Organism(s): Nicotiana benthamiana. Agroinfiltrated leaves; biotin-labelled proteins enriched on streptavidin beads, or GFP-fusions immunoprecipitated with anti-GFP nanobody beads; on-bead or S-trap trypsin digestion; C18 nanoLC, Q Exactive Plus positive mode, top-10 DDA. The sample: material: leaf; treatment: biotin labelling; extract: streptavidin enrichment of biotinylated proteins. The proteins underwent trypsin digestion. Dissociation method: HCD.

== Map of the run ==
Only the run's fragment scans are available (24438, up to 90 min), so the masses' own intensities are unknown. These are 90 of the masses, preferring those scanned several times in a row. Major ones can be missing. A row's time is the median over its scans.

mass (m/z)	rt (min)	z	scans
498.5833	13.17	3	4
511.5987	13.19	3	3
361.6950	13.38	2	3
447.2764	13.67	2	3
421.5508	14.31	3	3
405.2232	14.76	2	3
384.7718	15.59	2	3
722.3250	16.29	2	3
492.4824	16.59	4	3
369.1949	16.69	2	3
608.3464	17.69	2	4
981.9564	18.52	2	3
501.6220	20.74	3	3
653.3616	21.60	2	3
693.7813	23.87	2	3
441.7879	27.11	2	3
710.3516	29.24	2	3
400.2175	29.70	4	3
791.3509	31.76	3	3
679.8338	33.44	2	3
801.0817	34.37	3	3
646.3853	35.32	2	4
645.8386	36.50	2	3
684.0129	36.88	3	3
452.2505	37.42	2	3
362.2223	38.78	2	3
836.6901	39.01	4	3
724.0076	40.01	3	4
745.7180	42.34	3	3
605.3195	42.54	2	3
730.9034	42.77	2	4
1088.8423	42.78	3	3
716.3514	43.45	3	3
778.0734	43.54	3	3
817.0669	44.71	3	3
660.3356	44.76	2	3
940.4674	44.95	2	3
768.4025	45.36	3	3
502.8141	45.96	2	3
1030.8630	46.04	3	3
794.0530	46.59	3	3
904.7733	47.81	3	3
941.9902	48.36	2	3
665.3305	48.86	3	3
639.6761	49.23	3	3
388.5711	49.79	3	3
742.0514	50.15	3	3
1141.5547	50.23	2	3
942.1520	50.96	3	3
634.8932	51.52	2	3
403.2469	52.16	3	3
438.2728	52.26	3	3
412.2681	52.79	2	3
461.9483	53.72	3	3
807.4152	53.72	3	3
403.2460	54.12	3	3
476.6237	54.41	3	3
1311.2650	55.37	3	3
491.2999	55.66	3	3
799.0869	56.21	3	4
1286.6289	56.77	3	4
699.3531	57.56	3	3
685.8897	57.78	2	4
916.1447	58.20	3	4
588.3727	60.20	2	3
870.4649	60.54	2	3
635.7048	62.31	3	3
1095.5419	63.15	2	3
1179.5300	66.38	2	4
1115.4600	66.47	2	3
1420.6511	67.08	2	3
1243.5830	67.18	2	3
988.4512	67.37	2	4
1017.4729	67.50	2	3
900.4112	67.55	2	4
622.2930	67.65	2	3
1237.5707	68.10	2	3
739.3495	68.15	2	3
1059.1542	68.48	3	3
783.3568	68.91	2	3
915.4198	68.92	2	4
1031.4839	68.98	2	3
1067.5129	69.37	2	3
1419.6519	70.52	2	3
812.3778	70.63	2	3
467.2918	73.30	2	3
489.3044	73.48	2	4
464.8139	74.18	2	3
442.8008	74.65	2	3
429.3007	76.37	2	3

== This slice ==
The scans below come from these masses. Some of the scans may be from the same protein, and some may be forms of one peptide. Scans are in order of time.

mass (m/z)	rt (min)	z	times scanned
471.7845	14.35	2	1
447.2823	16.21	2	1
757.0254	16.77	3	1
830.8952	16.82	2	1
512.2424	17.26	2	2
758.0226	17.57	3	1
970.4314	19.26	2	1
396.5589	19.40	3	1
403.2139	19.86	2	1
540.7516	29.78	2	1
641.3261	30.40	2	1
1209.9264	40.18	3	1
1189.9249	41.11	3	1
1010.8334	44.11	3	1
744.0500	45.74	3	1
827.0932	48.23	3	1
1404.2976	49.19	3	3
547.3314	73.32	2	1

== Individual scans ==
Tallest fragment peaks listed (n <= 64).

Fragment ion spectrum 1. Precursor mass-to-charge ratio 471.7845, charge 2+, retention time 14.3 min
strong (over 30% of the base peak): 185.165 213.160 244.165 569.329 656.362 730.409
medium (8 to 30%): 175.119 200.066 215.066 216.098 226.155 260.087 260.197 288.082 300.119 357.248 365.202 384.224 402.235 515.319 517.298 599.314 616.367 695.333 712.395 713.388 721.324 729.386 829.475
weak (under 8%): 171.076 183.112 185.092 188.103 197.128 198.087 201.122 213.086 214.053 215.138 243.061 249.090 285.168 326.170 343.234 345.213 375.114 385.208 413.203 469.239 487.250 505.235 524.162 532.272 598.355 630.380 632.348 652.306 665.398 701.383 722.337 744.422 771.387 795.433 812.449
Peak assignments: 244.165: y2, 345.213: y3, 402.235: y4, 515.319: y5, 616.367: y6, 730.409: y7, 829.475: y8, 213.160: b2, 598.355: b6, 226.155: y2-H2O, 384.224: y4-H2O, 385.208: y4-NH3, 712.395: y7-H2O, 713.388: y7-NH3, 812.449: y8-NH3, 185.165: a2, 188.103: internal NT-CO, 197.128: internal TL-H2O, 198.087: internal NT-H2O, 215.138: internal TL, 216.098: internal NT
Top candidate: LVNTLGTPK 0.99

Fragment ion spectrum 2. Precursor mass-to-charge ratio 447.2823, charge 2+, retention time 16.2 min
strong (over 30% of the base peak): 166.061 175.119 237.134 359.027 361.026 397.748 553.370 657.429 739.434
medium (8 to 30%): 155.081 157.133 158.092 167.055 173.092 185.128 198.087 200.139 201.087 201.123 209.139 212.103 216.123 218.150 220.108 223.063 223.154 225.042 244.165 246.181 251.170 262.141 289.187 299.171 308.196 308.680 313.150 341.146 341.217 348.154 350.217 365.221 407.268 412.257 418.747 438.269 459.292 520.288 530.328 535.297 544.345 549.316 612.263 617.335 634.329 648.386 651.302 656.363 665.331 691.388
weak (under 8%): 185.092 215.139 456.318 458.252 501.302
Peak assignments: 246.181: y2, 244.165: y4^2, 544.345: y5, 657.429: y6, 397.748: y7^2, 237.134: b2, 350.217: b3, 535.297: b5, 648.386: b6, 365.221: b7-H2O^2, 209.139: a2, 299.171: internal IGQ, 341.217: internal QLV, 412.257: internal IGQL
Top candidate: VHIGQLVK 0.99

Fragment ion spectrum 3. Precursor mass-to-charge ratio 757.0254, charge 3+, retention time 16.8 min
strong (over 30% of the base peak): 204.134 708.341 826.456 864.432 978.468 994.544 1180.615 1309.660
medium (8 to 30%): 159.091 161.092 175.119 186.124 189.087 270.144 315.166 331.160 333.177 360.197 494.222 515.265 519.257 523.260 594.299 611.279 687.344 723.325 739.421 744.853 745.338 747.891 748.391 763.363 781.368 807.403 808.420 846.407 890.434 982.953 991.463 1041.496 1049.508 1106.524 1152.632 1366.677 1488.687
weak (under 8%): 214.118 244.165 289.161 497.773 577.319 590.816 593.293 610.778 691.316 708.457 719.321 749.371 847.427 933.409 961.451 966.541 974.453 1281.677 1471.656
Peak assignments: 175.119: y1, 289.161: y2, 360.197: y3, 523.260: y4, 594.299: y5, 708.341: y6, 807.403: y7, 864.432: y8, 978.468: y9, 1106.524: y11, 1488.687: y15, 744.853: y15^2, 890.434: y17^2, 991.463: y19^2, 189.087: b2, 781.368: b7, 610.778: b12^2, 691.316: y6-NH3, 961.451: y9-NH3, 1471.656: y15-NH3, 982.953: y19-NH3^2, 270.144: b3-H2O, 763.363: b7-H2O, 974.453: b9-H2O, 723.325: b15-NH3^2, 161.092: a2, 186.124: internal VN-CO, 214.118: internal VN, 331.160: internal SDK, 494.222: internal SDKY, 611.279: b12^2 isotope
Top candidate: TSVSDKYPNGNGANGVNAYANR 0.99

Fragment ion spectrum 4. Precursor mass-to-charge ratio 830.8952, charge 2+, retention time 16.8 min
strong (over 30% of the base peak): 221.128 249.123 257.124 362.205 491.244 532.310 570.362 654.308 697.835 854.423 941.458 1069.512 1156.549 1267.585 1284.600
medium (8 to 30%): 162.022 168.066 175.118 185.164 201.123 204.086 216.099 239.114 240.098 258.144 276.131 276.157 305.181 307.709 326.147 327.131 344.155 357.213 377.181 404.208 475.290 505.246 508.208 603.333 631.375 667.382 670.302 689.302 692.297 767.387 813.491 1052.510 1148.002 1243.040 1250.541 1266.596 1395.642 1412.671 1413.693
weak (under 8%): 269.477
Peak assignments: 276.157: y2, 404.208: y3, 491.244: y4, 654.308: y5, 767.387: y6, 854.423: y7, 941.458: y8, 1069.512: y9, 1156.549: y10, 1284.600: y11, 1412.671: y12, 249.123: b2, 377.181: b3, 505.246: b4, 258.144: y2-H2O, 1266.596: y11-H2O, 1267.585: y11-NH3, 1395.642: y12-NH3, 697.835: y12-H2O^2, 221.128: a2, 201.123: internal SI, 216.099: internal QS, 257.124: internal QQ, 326.147: internal QQS-H2O, 344.155: internal QQS
Top candidate: TFQQSQSSIYSQEK 0.99

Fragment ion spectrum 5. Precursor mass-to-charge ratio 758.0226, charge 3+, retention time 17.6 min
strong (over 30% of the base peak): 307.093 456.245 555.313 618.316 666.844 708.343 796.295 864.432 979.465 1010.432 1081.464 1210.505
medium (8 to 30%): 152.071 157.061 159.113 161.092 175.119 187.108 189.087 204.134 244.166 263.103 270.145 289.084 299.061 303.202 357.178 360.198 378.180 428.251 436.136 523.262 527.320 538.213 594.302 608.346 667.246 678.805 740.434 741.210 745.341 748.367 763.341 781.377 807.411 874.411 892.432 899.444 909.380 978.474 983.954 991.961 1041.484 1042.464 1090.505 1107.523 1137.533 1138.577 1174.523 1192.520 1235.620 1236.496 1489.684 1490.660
Peak assignments: 175.119: y1, 360.198: y3, 523.262: y4, 594.302: y5, 708.343: y6, 807.411: y7, 864.432: y8, 979.465: y9, 1107.523: y11, 1489.684: y15, 745.341: y15^2, 991.961: y19^2, 1041.484: y20^2, 189.087: b2, 618.316: b6, 781.377: b7, 874.411: b18^2, 1090.505: y11-NH3, 270.145: b3-H2O, 357.178: b4-H2O, 161.092: a2
Top candidate: TSVSDKYPNGNGAN(+0.98)GVNAYANR selected as M+2 0.80

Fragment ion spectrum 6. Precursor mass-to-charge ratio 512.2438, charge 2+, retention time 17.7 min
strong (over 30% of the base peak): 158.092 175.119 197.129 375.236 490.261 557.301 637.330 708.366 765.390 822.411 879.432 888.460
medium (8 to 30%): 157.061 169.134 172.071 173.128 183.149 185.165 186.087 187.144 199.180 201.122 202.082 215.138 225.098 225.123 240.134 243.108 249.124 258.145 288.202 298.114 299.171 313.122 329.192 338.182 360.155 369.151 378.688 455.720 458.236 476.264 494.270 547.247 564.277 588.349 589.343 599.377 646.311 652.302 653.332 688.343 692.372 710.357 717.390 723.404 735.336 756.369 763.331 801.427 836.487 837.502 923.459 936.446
Peak assignments: 175.119: y1, 288.202: y2, 375.236: y3, 490.261: y4, 637.330: y5, 708.366: y6, 765.390: y7, 822.411: y8, 879.432: y9, 936.446: y10, 202.082: b3, 158.092: y1-NH3, 298.114: b5-H2O, 369.151: b6-H2O, 172.071: internal GGG, 186.087: internal GGA, 243.108: internal GGGA
Top candidate: SGGGGAFDSLR 0.90

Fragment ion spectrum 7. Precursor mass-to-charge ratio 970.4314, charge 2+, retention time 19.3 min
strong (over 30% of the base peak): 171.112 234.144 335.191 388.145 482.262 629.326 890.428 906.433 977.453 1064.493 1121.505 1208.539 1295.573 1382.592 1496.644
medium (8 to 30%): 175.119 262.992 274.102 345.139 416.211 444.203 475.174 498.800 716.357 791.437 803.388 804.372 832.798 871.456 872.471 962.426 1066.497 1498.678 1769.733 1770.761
Peak assignments: 234.144: y2, 335.191: y3, 482.262: y4, 629.326: y5, 716.357: y6, 803.388: y7, 890.428: y8, 977.453: y9, 1064.493: y10, 1121.505: y11, 1208.539: y12, 1295.573: y13, 1382.592: y14, 1496.644: y15, 1769.733: y18, 171.112: b2, 444.203: b5, 416.211: a5, 274.102: internal SGE, 388.145: internal SGEN
Top candidate: AVSGENSSSGSSSSSFFTSK 0.99

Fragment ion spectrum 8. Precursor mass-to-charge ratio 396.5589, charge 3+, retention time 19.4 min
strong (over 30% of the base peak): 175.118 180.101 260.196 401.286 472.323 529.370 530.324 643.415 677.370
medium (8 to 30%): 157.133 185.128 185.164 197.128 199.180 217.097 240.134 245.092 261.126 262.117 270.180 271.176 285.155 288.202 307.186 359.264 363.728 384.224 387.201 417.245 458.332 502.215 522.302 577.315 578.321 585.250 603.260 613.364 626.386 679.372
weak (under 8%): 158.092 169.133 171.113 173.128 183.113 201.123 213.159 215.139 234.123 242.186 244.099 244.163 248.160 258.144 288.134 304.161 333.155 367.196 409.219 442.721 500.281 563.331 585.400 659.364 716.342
Peak assignments: 175.118: y1, 288.202: y2, 401.286: y3, 472.323: y4, 585.400: y5, 258.144: b2, 502.215: b4, 603.260: b5, 716.342: b6, 158.092: y1-NH3, 271.176: y2-NH3, 240.134: b2-H2O, 585.250: b5-H2O
Top candidate: KEDETIAILR 0.99

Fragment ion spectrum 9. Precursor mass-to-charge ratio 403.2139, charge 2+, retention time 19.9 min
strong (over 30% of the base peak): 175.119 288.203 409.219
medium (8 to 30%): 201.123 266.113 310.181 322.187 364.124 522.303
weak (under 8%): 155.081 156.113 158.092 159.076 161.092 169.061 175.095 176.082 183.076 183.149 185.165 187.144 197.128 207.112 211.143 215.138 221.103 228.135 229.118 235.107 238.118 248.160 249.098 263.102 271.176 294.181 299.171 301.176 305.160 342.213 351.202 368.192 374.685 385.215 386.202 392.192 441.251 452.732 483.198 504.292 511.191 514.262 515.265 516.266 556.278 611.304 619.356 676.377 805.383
Peak assignments: 175.119: y1, 322.187: y2, 409.219: y3, 522.303: y4, 619.356: y5, 310.181: y5^2, 676.377: y6, 158.092: y1-NH3, 305.160: y2-NH3, 392.192: y3-NH3, 504.292: y4-H2O, 301.176: y5-H2O^2, 169.061: b2-H2O, 266.113: b3-H2O, 159.076: a2, 155.081: internal GP, 183.149: internal PL-CO, 201.123: internal LS, 207.112: internal SF-CO, 211.143: internal PL, 235.107: internal SF
Top candidate: EGPLSFR 0.99

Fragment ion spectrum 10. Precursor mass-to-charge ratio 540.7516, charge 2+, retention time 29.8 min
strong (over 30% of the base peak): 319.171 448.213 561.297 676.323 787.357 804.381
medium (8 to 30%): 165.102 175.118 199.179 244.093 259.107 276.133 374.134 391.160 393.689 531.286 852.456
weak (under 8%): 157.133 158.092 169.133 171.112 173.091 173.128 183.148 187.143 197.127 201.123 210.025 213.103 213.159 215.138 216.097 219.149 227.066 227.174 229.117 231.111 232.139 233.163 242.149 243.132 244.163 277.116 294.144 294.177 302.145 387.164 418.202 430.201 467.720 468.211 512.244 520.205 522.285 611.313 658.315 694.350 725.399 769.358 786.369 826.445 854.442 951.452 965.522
Peak assignments: 175.118: y1, 232.139: y2, 319.171: y3, 448.213: y4, 561.297: y5, 676.323: y6, 804.381: y7, 951.452: y8, 277.116: b2, 520.205: b4, 158.092: y1-NH3, 302.145: y3-NH3, 430.201: y4-H2O, 216.097: y4-NH3^2, 658.315: y6-H2O, 786.369: y7-H2O, 787.357: y7-NH3, 393.689: y7-H2O^2, 467.720: y8-NH3^2, 259.107: b2-H2O, 387.164: b3-H2O, 201.123: internal DL-CO, 215.138: internal LE-CO, 229.117: internal DL, 243.132: internal LE, 244.093: internal QD, 276.133: internal FQ, 391.160: internal FQD
Top candidate: (+42.01)-SFQDLESGR 0.99

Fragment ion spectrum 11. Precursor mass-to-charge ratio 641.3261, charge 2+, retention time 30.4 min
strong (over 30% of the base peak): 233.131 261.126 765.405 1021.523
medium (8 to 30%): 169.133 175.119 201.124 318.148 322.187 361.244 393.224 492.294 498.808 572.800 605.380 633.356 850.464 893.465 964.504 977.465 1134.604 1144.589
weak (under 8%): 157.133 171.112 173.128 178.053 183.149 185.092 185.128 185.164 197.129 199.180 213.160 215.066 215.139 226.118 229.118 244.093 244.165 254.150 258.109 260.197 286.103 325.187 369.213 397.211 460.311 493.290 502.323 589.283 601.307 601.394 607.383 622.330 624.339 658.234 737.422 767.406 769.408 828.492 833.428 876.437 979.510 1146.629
Peak assignments: 175.119: y1, 322.187: y2, 393.224: y3, 492.294: y4, 605.380: y5, 765.405: y6, 893.465: y7, 964.504: y8, 1021.523: y9, 1134.604: y10, 261.126: b2, 318.148: b3, 876.437: y7-NH3, 197.129: b2-CH4SO, 254.150: b3-CH4SO, 325.187: b4-CH4SO, 233.131: a2, 171.112: internal LG, 185.164: internal LV-CO, 213.160: internal LV
Top candidate: M(+15.99)LGAQC(+57.02)LVAFR 0.99

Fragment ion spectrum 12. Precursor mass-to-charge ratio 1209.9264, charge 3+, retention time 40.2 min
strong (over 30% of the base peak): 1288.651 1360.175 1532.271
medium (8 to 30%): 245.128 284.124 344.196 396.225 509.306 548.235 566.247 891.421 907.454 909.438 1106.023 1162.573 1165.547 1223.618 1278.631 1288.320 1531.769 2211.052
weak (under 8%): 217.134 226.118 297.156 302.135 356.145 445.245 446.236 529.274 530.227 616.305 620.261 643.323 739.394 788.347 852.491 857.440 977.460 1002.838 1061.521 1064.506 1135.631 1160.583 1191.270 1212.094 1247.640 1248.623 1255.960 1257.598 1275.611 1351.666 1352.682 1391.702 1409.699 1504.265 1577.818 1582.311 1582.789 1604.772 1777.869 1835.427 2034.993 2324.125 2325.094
Peak assignments: 529.274: y4, 616.305: y5, 1061.521: y9, 1160.583: y10, 1275.611: y11, 1604.772: y14, 2211.052: y20, 1106.023: y20^2, 2324.125: y21, 1162.573: y21^2, 1212.094: y22^2, 1247.640: y23^2, 1360.175: y25^2, 1409.699: y26^2, 1531.769: y28^2, 1582.311: y29^2, 302.135: b3, 566.247: b5, 909.438: b8, 1257.598: y11-H2O, 1351.666: y25-NH3^2, 284.124: b3-H2O, 548.235: b5-H2O, 891.421: b8-H2O, 217.134: internal PF-CO, 226.118: internal PQ, 245.128: internal PF, 297.156: internal PQA, 344.196: internal PFV, 396.225: internal VPQA, 445.245: internal TPFV, 509.306: internal PQAVL, 1532.271: y28^2 isotope
Top candidate: ETAYTPFVPQAVLPSSYTASEIDVSTEKSPEQR 0.90

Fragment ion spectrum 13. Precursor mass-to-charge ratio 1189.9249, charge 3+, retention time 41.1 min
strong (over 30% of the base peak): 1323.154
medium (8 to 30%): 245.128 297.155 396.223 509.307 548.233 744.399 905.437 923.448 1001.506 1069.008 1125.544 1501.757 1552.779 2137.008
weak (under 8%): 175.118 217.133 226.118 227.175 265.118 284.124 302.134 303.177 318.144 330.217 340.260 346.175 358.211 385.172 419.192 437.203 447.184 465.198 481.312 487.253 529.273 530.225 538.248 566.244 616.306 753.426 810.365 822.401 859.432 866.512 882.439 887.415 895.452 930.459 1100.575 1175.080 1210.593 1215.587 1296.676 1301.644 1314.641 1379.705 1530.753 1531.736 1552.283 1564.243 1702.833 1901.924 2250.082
Peak assignments: 175.118: y1, 303.177: y2, 529.273: y4, 616.306: y5, 744.399: y6, 859.432: y7, 930.459: y8, 1001.506: y9, 1100.575: y10, 1215.587: y11, 1530.753: y14, 1702.833: y16, 2137.008: y20, 1069.008: y20^2, 2250.082: y21, 1125.544: y21^2, 1175.080: y22^2, 1210.593: y23^2, 1323.154: y25^2, 1379.705: y26^2, 1501.757: y28^2, 1552.283: y29^2, 302.134: b3, 465.198: b4, 566.244: b5, 810.365: b7, 923.448: b8, 284.124: b3-H2O, 447.184: b4-H2O, 548.233: b5-H2O, 905.437: b8-H2O, 1301.644: b12-NH3, 437.203: a4, 538.248: a5, 895.452: a8, 217.133: internal PF-CO, 226.118: internal PQ, 245.128: internal PF, 265.118: internal YT, 297.155: internal PQA, 346.175: internal TPF, 358.211: internal PFI, 396.223: internal PQAV, 509.307: internal PQAVL, 1552.779: y29^2 isotope
Top candidate: ETAYTPFIPQAVLPSSYTASEVDVAADKSPEQR 0.99

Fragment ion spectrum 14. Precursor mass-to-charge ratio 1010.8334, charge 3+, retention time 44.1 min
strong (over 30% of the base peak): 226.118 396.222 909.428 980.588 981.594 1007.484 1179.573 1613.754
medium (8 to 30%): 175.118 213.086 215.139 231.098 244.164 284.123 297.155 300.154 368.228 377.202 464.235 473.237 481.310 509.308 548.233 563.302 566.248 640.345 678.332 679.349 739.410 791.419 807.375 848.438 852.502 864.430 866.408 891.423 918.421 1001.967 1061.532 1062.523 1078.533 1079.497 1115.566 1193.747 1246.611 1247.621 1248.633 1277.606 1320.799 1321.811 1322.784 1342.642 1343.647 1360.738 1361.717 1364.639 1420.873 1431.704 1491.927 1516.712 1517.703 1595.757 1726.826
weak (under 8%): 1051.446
Relative to scan 12, the neutral mass is about 597.28 Da lighter. Shared peaks include scan 12's b5 and b8. Shifted by that mass: scan 12's y9 to 464.235 (y4 here), y10 to 563.302 (y5 here), y11 to 678.332 (y6 here), y14 to 1007.484 (y9 here), y20 to 1613.754 (y15 here).
Peak assignments: 377.202: y3, 464.235: y4, 563.302: y5, 678.332: y6, 791.419: y7, 1007.484: y9, 1078.533: y10, 1179.573: y11, 1342.642: y12, 1516.712: y14, 1613.754: y15, 807.375: y15^2, 1726.826: y16, 1061.532: y20^2, 231.098: b2, 566.248: b5, 909.428: b8, 1595.757: y15-H2O, 213.086: b2-H2O, 284.123: b3-H2O, 548.233: b5-H2O, 891.423: b8-H2O, 226.118: internal PQ, 297.155: internal PQA, 396.222: internal VPQA, 509.308: internal PQAVL, 640.345: internal PFVPQA, 1343.647: y12 isotope, 1517.703: y14 isotope
Top candidate: ETAYTPFVPQAVLPSSYTASEIDVSTEK 0.99

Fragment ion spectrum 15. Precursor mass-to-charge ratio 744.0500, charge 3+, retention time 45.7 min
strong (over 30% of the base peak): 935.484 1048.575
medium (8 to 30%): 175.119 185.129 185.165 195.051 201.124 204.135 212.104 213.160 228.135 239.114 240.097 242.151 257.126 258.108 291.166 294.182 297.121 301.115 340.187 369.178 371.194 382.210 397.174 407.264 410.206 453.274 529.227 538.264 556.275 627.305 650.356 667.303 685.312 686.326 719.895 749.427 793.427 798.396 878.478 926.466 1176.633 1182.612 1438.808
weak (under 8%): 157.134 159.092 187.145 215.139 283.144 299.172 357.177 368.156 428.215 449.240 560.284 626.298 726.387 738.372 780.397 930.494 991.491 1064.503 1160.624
Peak assignments: 294.182: y2, 407.264: y3, 204.135: y3^2, 650.356: y5, 749.427: y6, 878.478: y7, 935.484: y8, 1048.575: y9, 1176.633: y10, 258.108: b2, 428.215: b4, 556.275: b5, 685.312: b6, 798.396: b7, 926.466: b8, 240.097: b2-H2O, 297.121: b3-H2O, 410.206: b4-H2O, 538.264: b5-H2O, 667.303: b6-H2O, 780.397: b7-H2O, 738.372: precursor-NH3^3, 242.151: internal IQ, 257.126: internal QQ, 299.172: internal QGI, 357.177: internal NEI, 371.194: internal IQE
Top candidate: EQGIQEIQQQIGEVNEIFK 0.99

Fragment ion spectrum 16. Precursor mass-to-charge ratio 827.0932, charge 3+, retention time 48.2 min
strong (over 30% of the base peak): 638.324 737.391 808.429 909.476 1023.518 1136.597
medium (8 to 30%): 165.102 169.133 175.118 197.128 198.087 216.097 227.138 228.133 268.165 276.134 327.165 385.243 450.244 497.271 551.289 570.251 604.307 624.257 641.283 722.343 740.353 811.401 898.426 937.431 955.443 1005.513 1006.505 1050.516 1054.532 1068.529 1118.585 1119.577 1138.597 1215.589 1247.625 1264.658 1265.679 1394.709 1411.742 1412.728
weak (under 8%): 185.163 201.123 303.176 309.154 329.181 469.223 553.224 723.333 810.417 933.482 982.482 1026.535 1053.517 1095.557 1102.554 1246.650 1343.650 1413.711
Peak assignments: 175.118: y1, 303.176: y2, 450.244: y3, 551.289: y4, 638.324: y5, 737.391: y6, 808.429: y7, 909.476: y8, 1023.518: y9, 1136.597: y10, 1264.658: y11, 1118.585: y21^2, 570.251: b5, 641.283: b6, 740.353: b7, 898.426: b9, 955.443: b10, 1068.529: b11, 1215.589: b12, 1343.650: b13, 1005.513: y9-H2O, 1119.577: y10-NH3, 1246.650: y11-H2O, 1247.625: y11-NH3, 1394.709: y12-NH3, 553.224: b5-NH3, 624.257: b6-NH3, 722.343: b7-H2O, 723.333: b7-NH3, 937.431: b10-H2O, 1050.516: b11-H2O, 216.097: a2, 228.133: internal IN, 276.134: internal FQ, 309.154: internal PTQ-H2O, 327.165: internal PTQ, 329.181: internal INT, 497.271: internal PTQAV
Top candidate: QDPTQAVASGIFQINTAVSTFQR 0.99

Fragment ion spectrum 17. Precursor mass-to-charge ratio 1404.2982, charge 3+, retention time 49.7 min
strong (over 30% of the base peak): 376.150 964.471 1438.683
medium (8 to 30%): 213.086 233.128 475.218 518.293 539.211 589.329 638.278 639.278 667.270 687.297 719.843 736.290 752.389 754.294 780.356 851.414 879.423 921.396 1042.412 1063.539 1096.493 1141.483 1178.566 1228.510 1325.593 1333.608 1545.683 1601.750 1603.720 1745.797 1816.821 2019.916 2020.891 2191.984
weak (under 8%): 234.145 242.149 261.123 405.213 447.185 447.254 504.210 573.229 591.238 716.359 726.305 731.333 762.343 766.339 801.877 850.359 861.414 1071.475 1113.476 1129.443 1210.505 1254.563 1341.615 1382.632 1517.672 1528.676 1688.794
Peak assignments: nothing assigned
Top candidate: unknown

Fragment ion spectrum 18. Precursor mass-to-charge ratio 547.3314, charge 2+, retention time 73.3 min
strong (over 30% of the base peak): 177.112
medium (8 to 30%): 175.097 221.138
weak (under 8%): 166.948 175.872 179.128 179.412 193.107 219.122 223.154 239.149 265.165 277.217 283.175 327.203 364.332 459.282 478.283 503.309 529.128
Peak assignments: nothing assigned
Top candidate: none found

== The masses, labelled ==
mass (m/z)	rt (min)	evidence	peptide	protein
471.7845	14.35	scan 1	LVNTLGTPK	Syntaxin-22-like (A0A1S4AIR1)
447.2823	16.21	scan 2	VHIGQLVK	Syntaxin-22-like (A0A1S4AIR1)
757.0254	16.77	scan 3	TSVSDKYPNGNGANGVNAYANR	Cytochrome b561 and DOMON domain-containing protein (A0A1U7WC68)
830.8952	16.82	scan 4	TFQQSQSSIYSQEK	Uncharacterized protein LOC104233545 isoform X1 (A0A1U7XE76)
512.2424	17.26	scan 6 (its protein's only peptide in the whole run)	SGGGGAFDSLR	Eukaryotic translation initiation factor 4B (A0A1U7WP15) (rests on one peptide)
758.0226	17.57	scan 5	TSVSDKYPNGNGAN(+0.98)GVNAYANR selected as M+2 (uncertain)	Cytochrome b561 and DOMON domain-containing protein (A0A1U7WC68), if the peptide is right
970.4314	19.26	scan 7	AVSGENSSSGSSSSSFFTSK	non-specific serine/threonine protein kinase (A0A1U7Z0J7)
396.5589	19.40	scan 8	KEDETIAILR	non-specific serine/threonine protein kinase (A0A1U7Z0J7)
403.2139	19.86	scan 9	EGPLSFR	Cytochrome b561 and DOMON domain-containing protein (A0A1U7WC68)
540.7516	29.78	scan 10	(+42.01)-SFQDLESGR	Syntaxin-22-like (A0A1S4AIR1)
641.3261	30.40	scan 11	M(+15.99)LGAQC(+57.02)LVAFR	Cytochrome b561 and DOMON domain-containing protein (A0A1U7WC68)
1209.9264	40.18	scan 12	ETAYTPFVPQAVLPSSYTASEIDVSTEKSPEQR	Syntaxin-22-like (A0A1S4AIR1)
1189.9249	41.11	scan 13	ETAYTPFIPQAVLPSSYTASEVDVAADKSPEQR	a variant or close relative of Syntaxin-22-like (A0A1S4AIR1)
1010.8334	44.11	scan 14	ETAYTPFVPQAVLPSSYTASEIDVSTEK	Syntaxin-22-like (A0A1S4AIR1)
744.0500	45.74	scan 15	EQGIQEIQQQIGEVNEIFK	Syntaxin-22-like (A0A1S4AIR1)
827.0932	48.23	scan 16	QDPTQAVASGIFQINTAVSTFQR	Syntaxin-22-like (A0A1S4AIR1)
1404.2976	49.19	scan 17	unknown	-
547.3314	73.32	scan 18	unknown	-

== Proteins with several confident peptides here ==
- Scans 1, 2, 10, 12, 13, 14, 15 and 16: 8 peptides of Syntaxin-22-like (LOC107797911, A0A1S4AIR1, Nicotiana tabacum) or of its close relatives.
- Scans 3, 9 and 11: 3 peptides of Cytochrome b561 and DOMON domain-containing protein (LOC104224823, A0A1U7WC68, Nicotiana sylvestris). These scans cover residues 88-98, 120-126 and 376-397 of its 399 residues. Scan 5 may belong here too.
- Scans 7 and 8: 2 peptides of non-specific serine/threonine protein kinase (LOC104250072, A0A1U7Z0J7, Nicotiana sylvestris). These scans cover residues 2-21 and 98-107 of its 487 residues.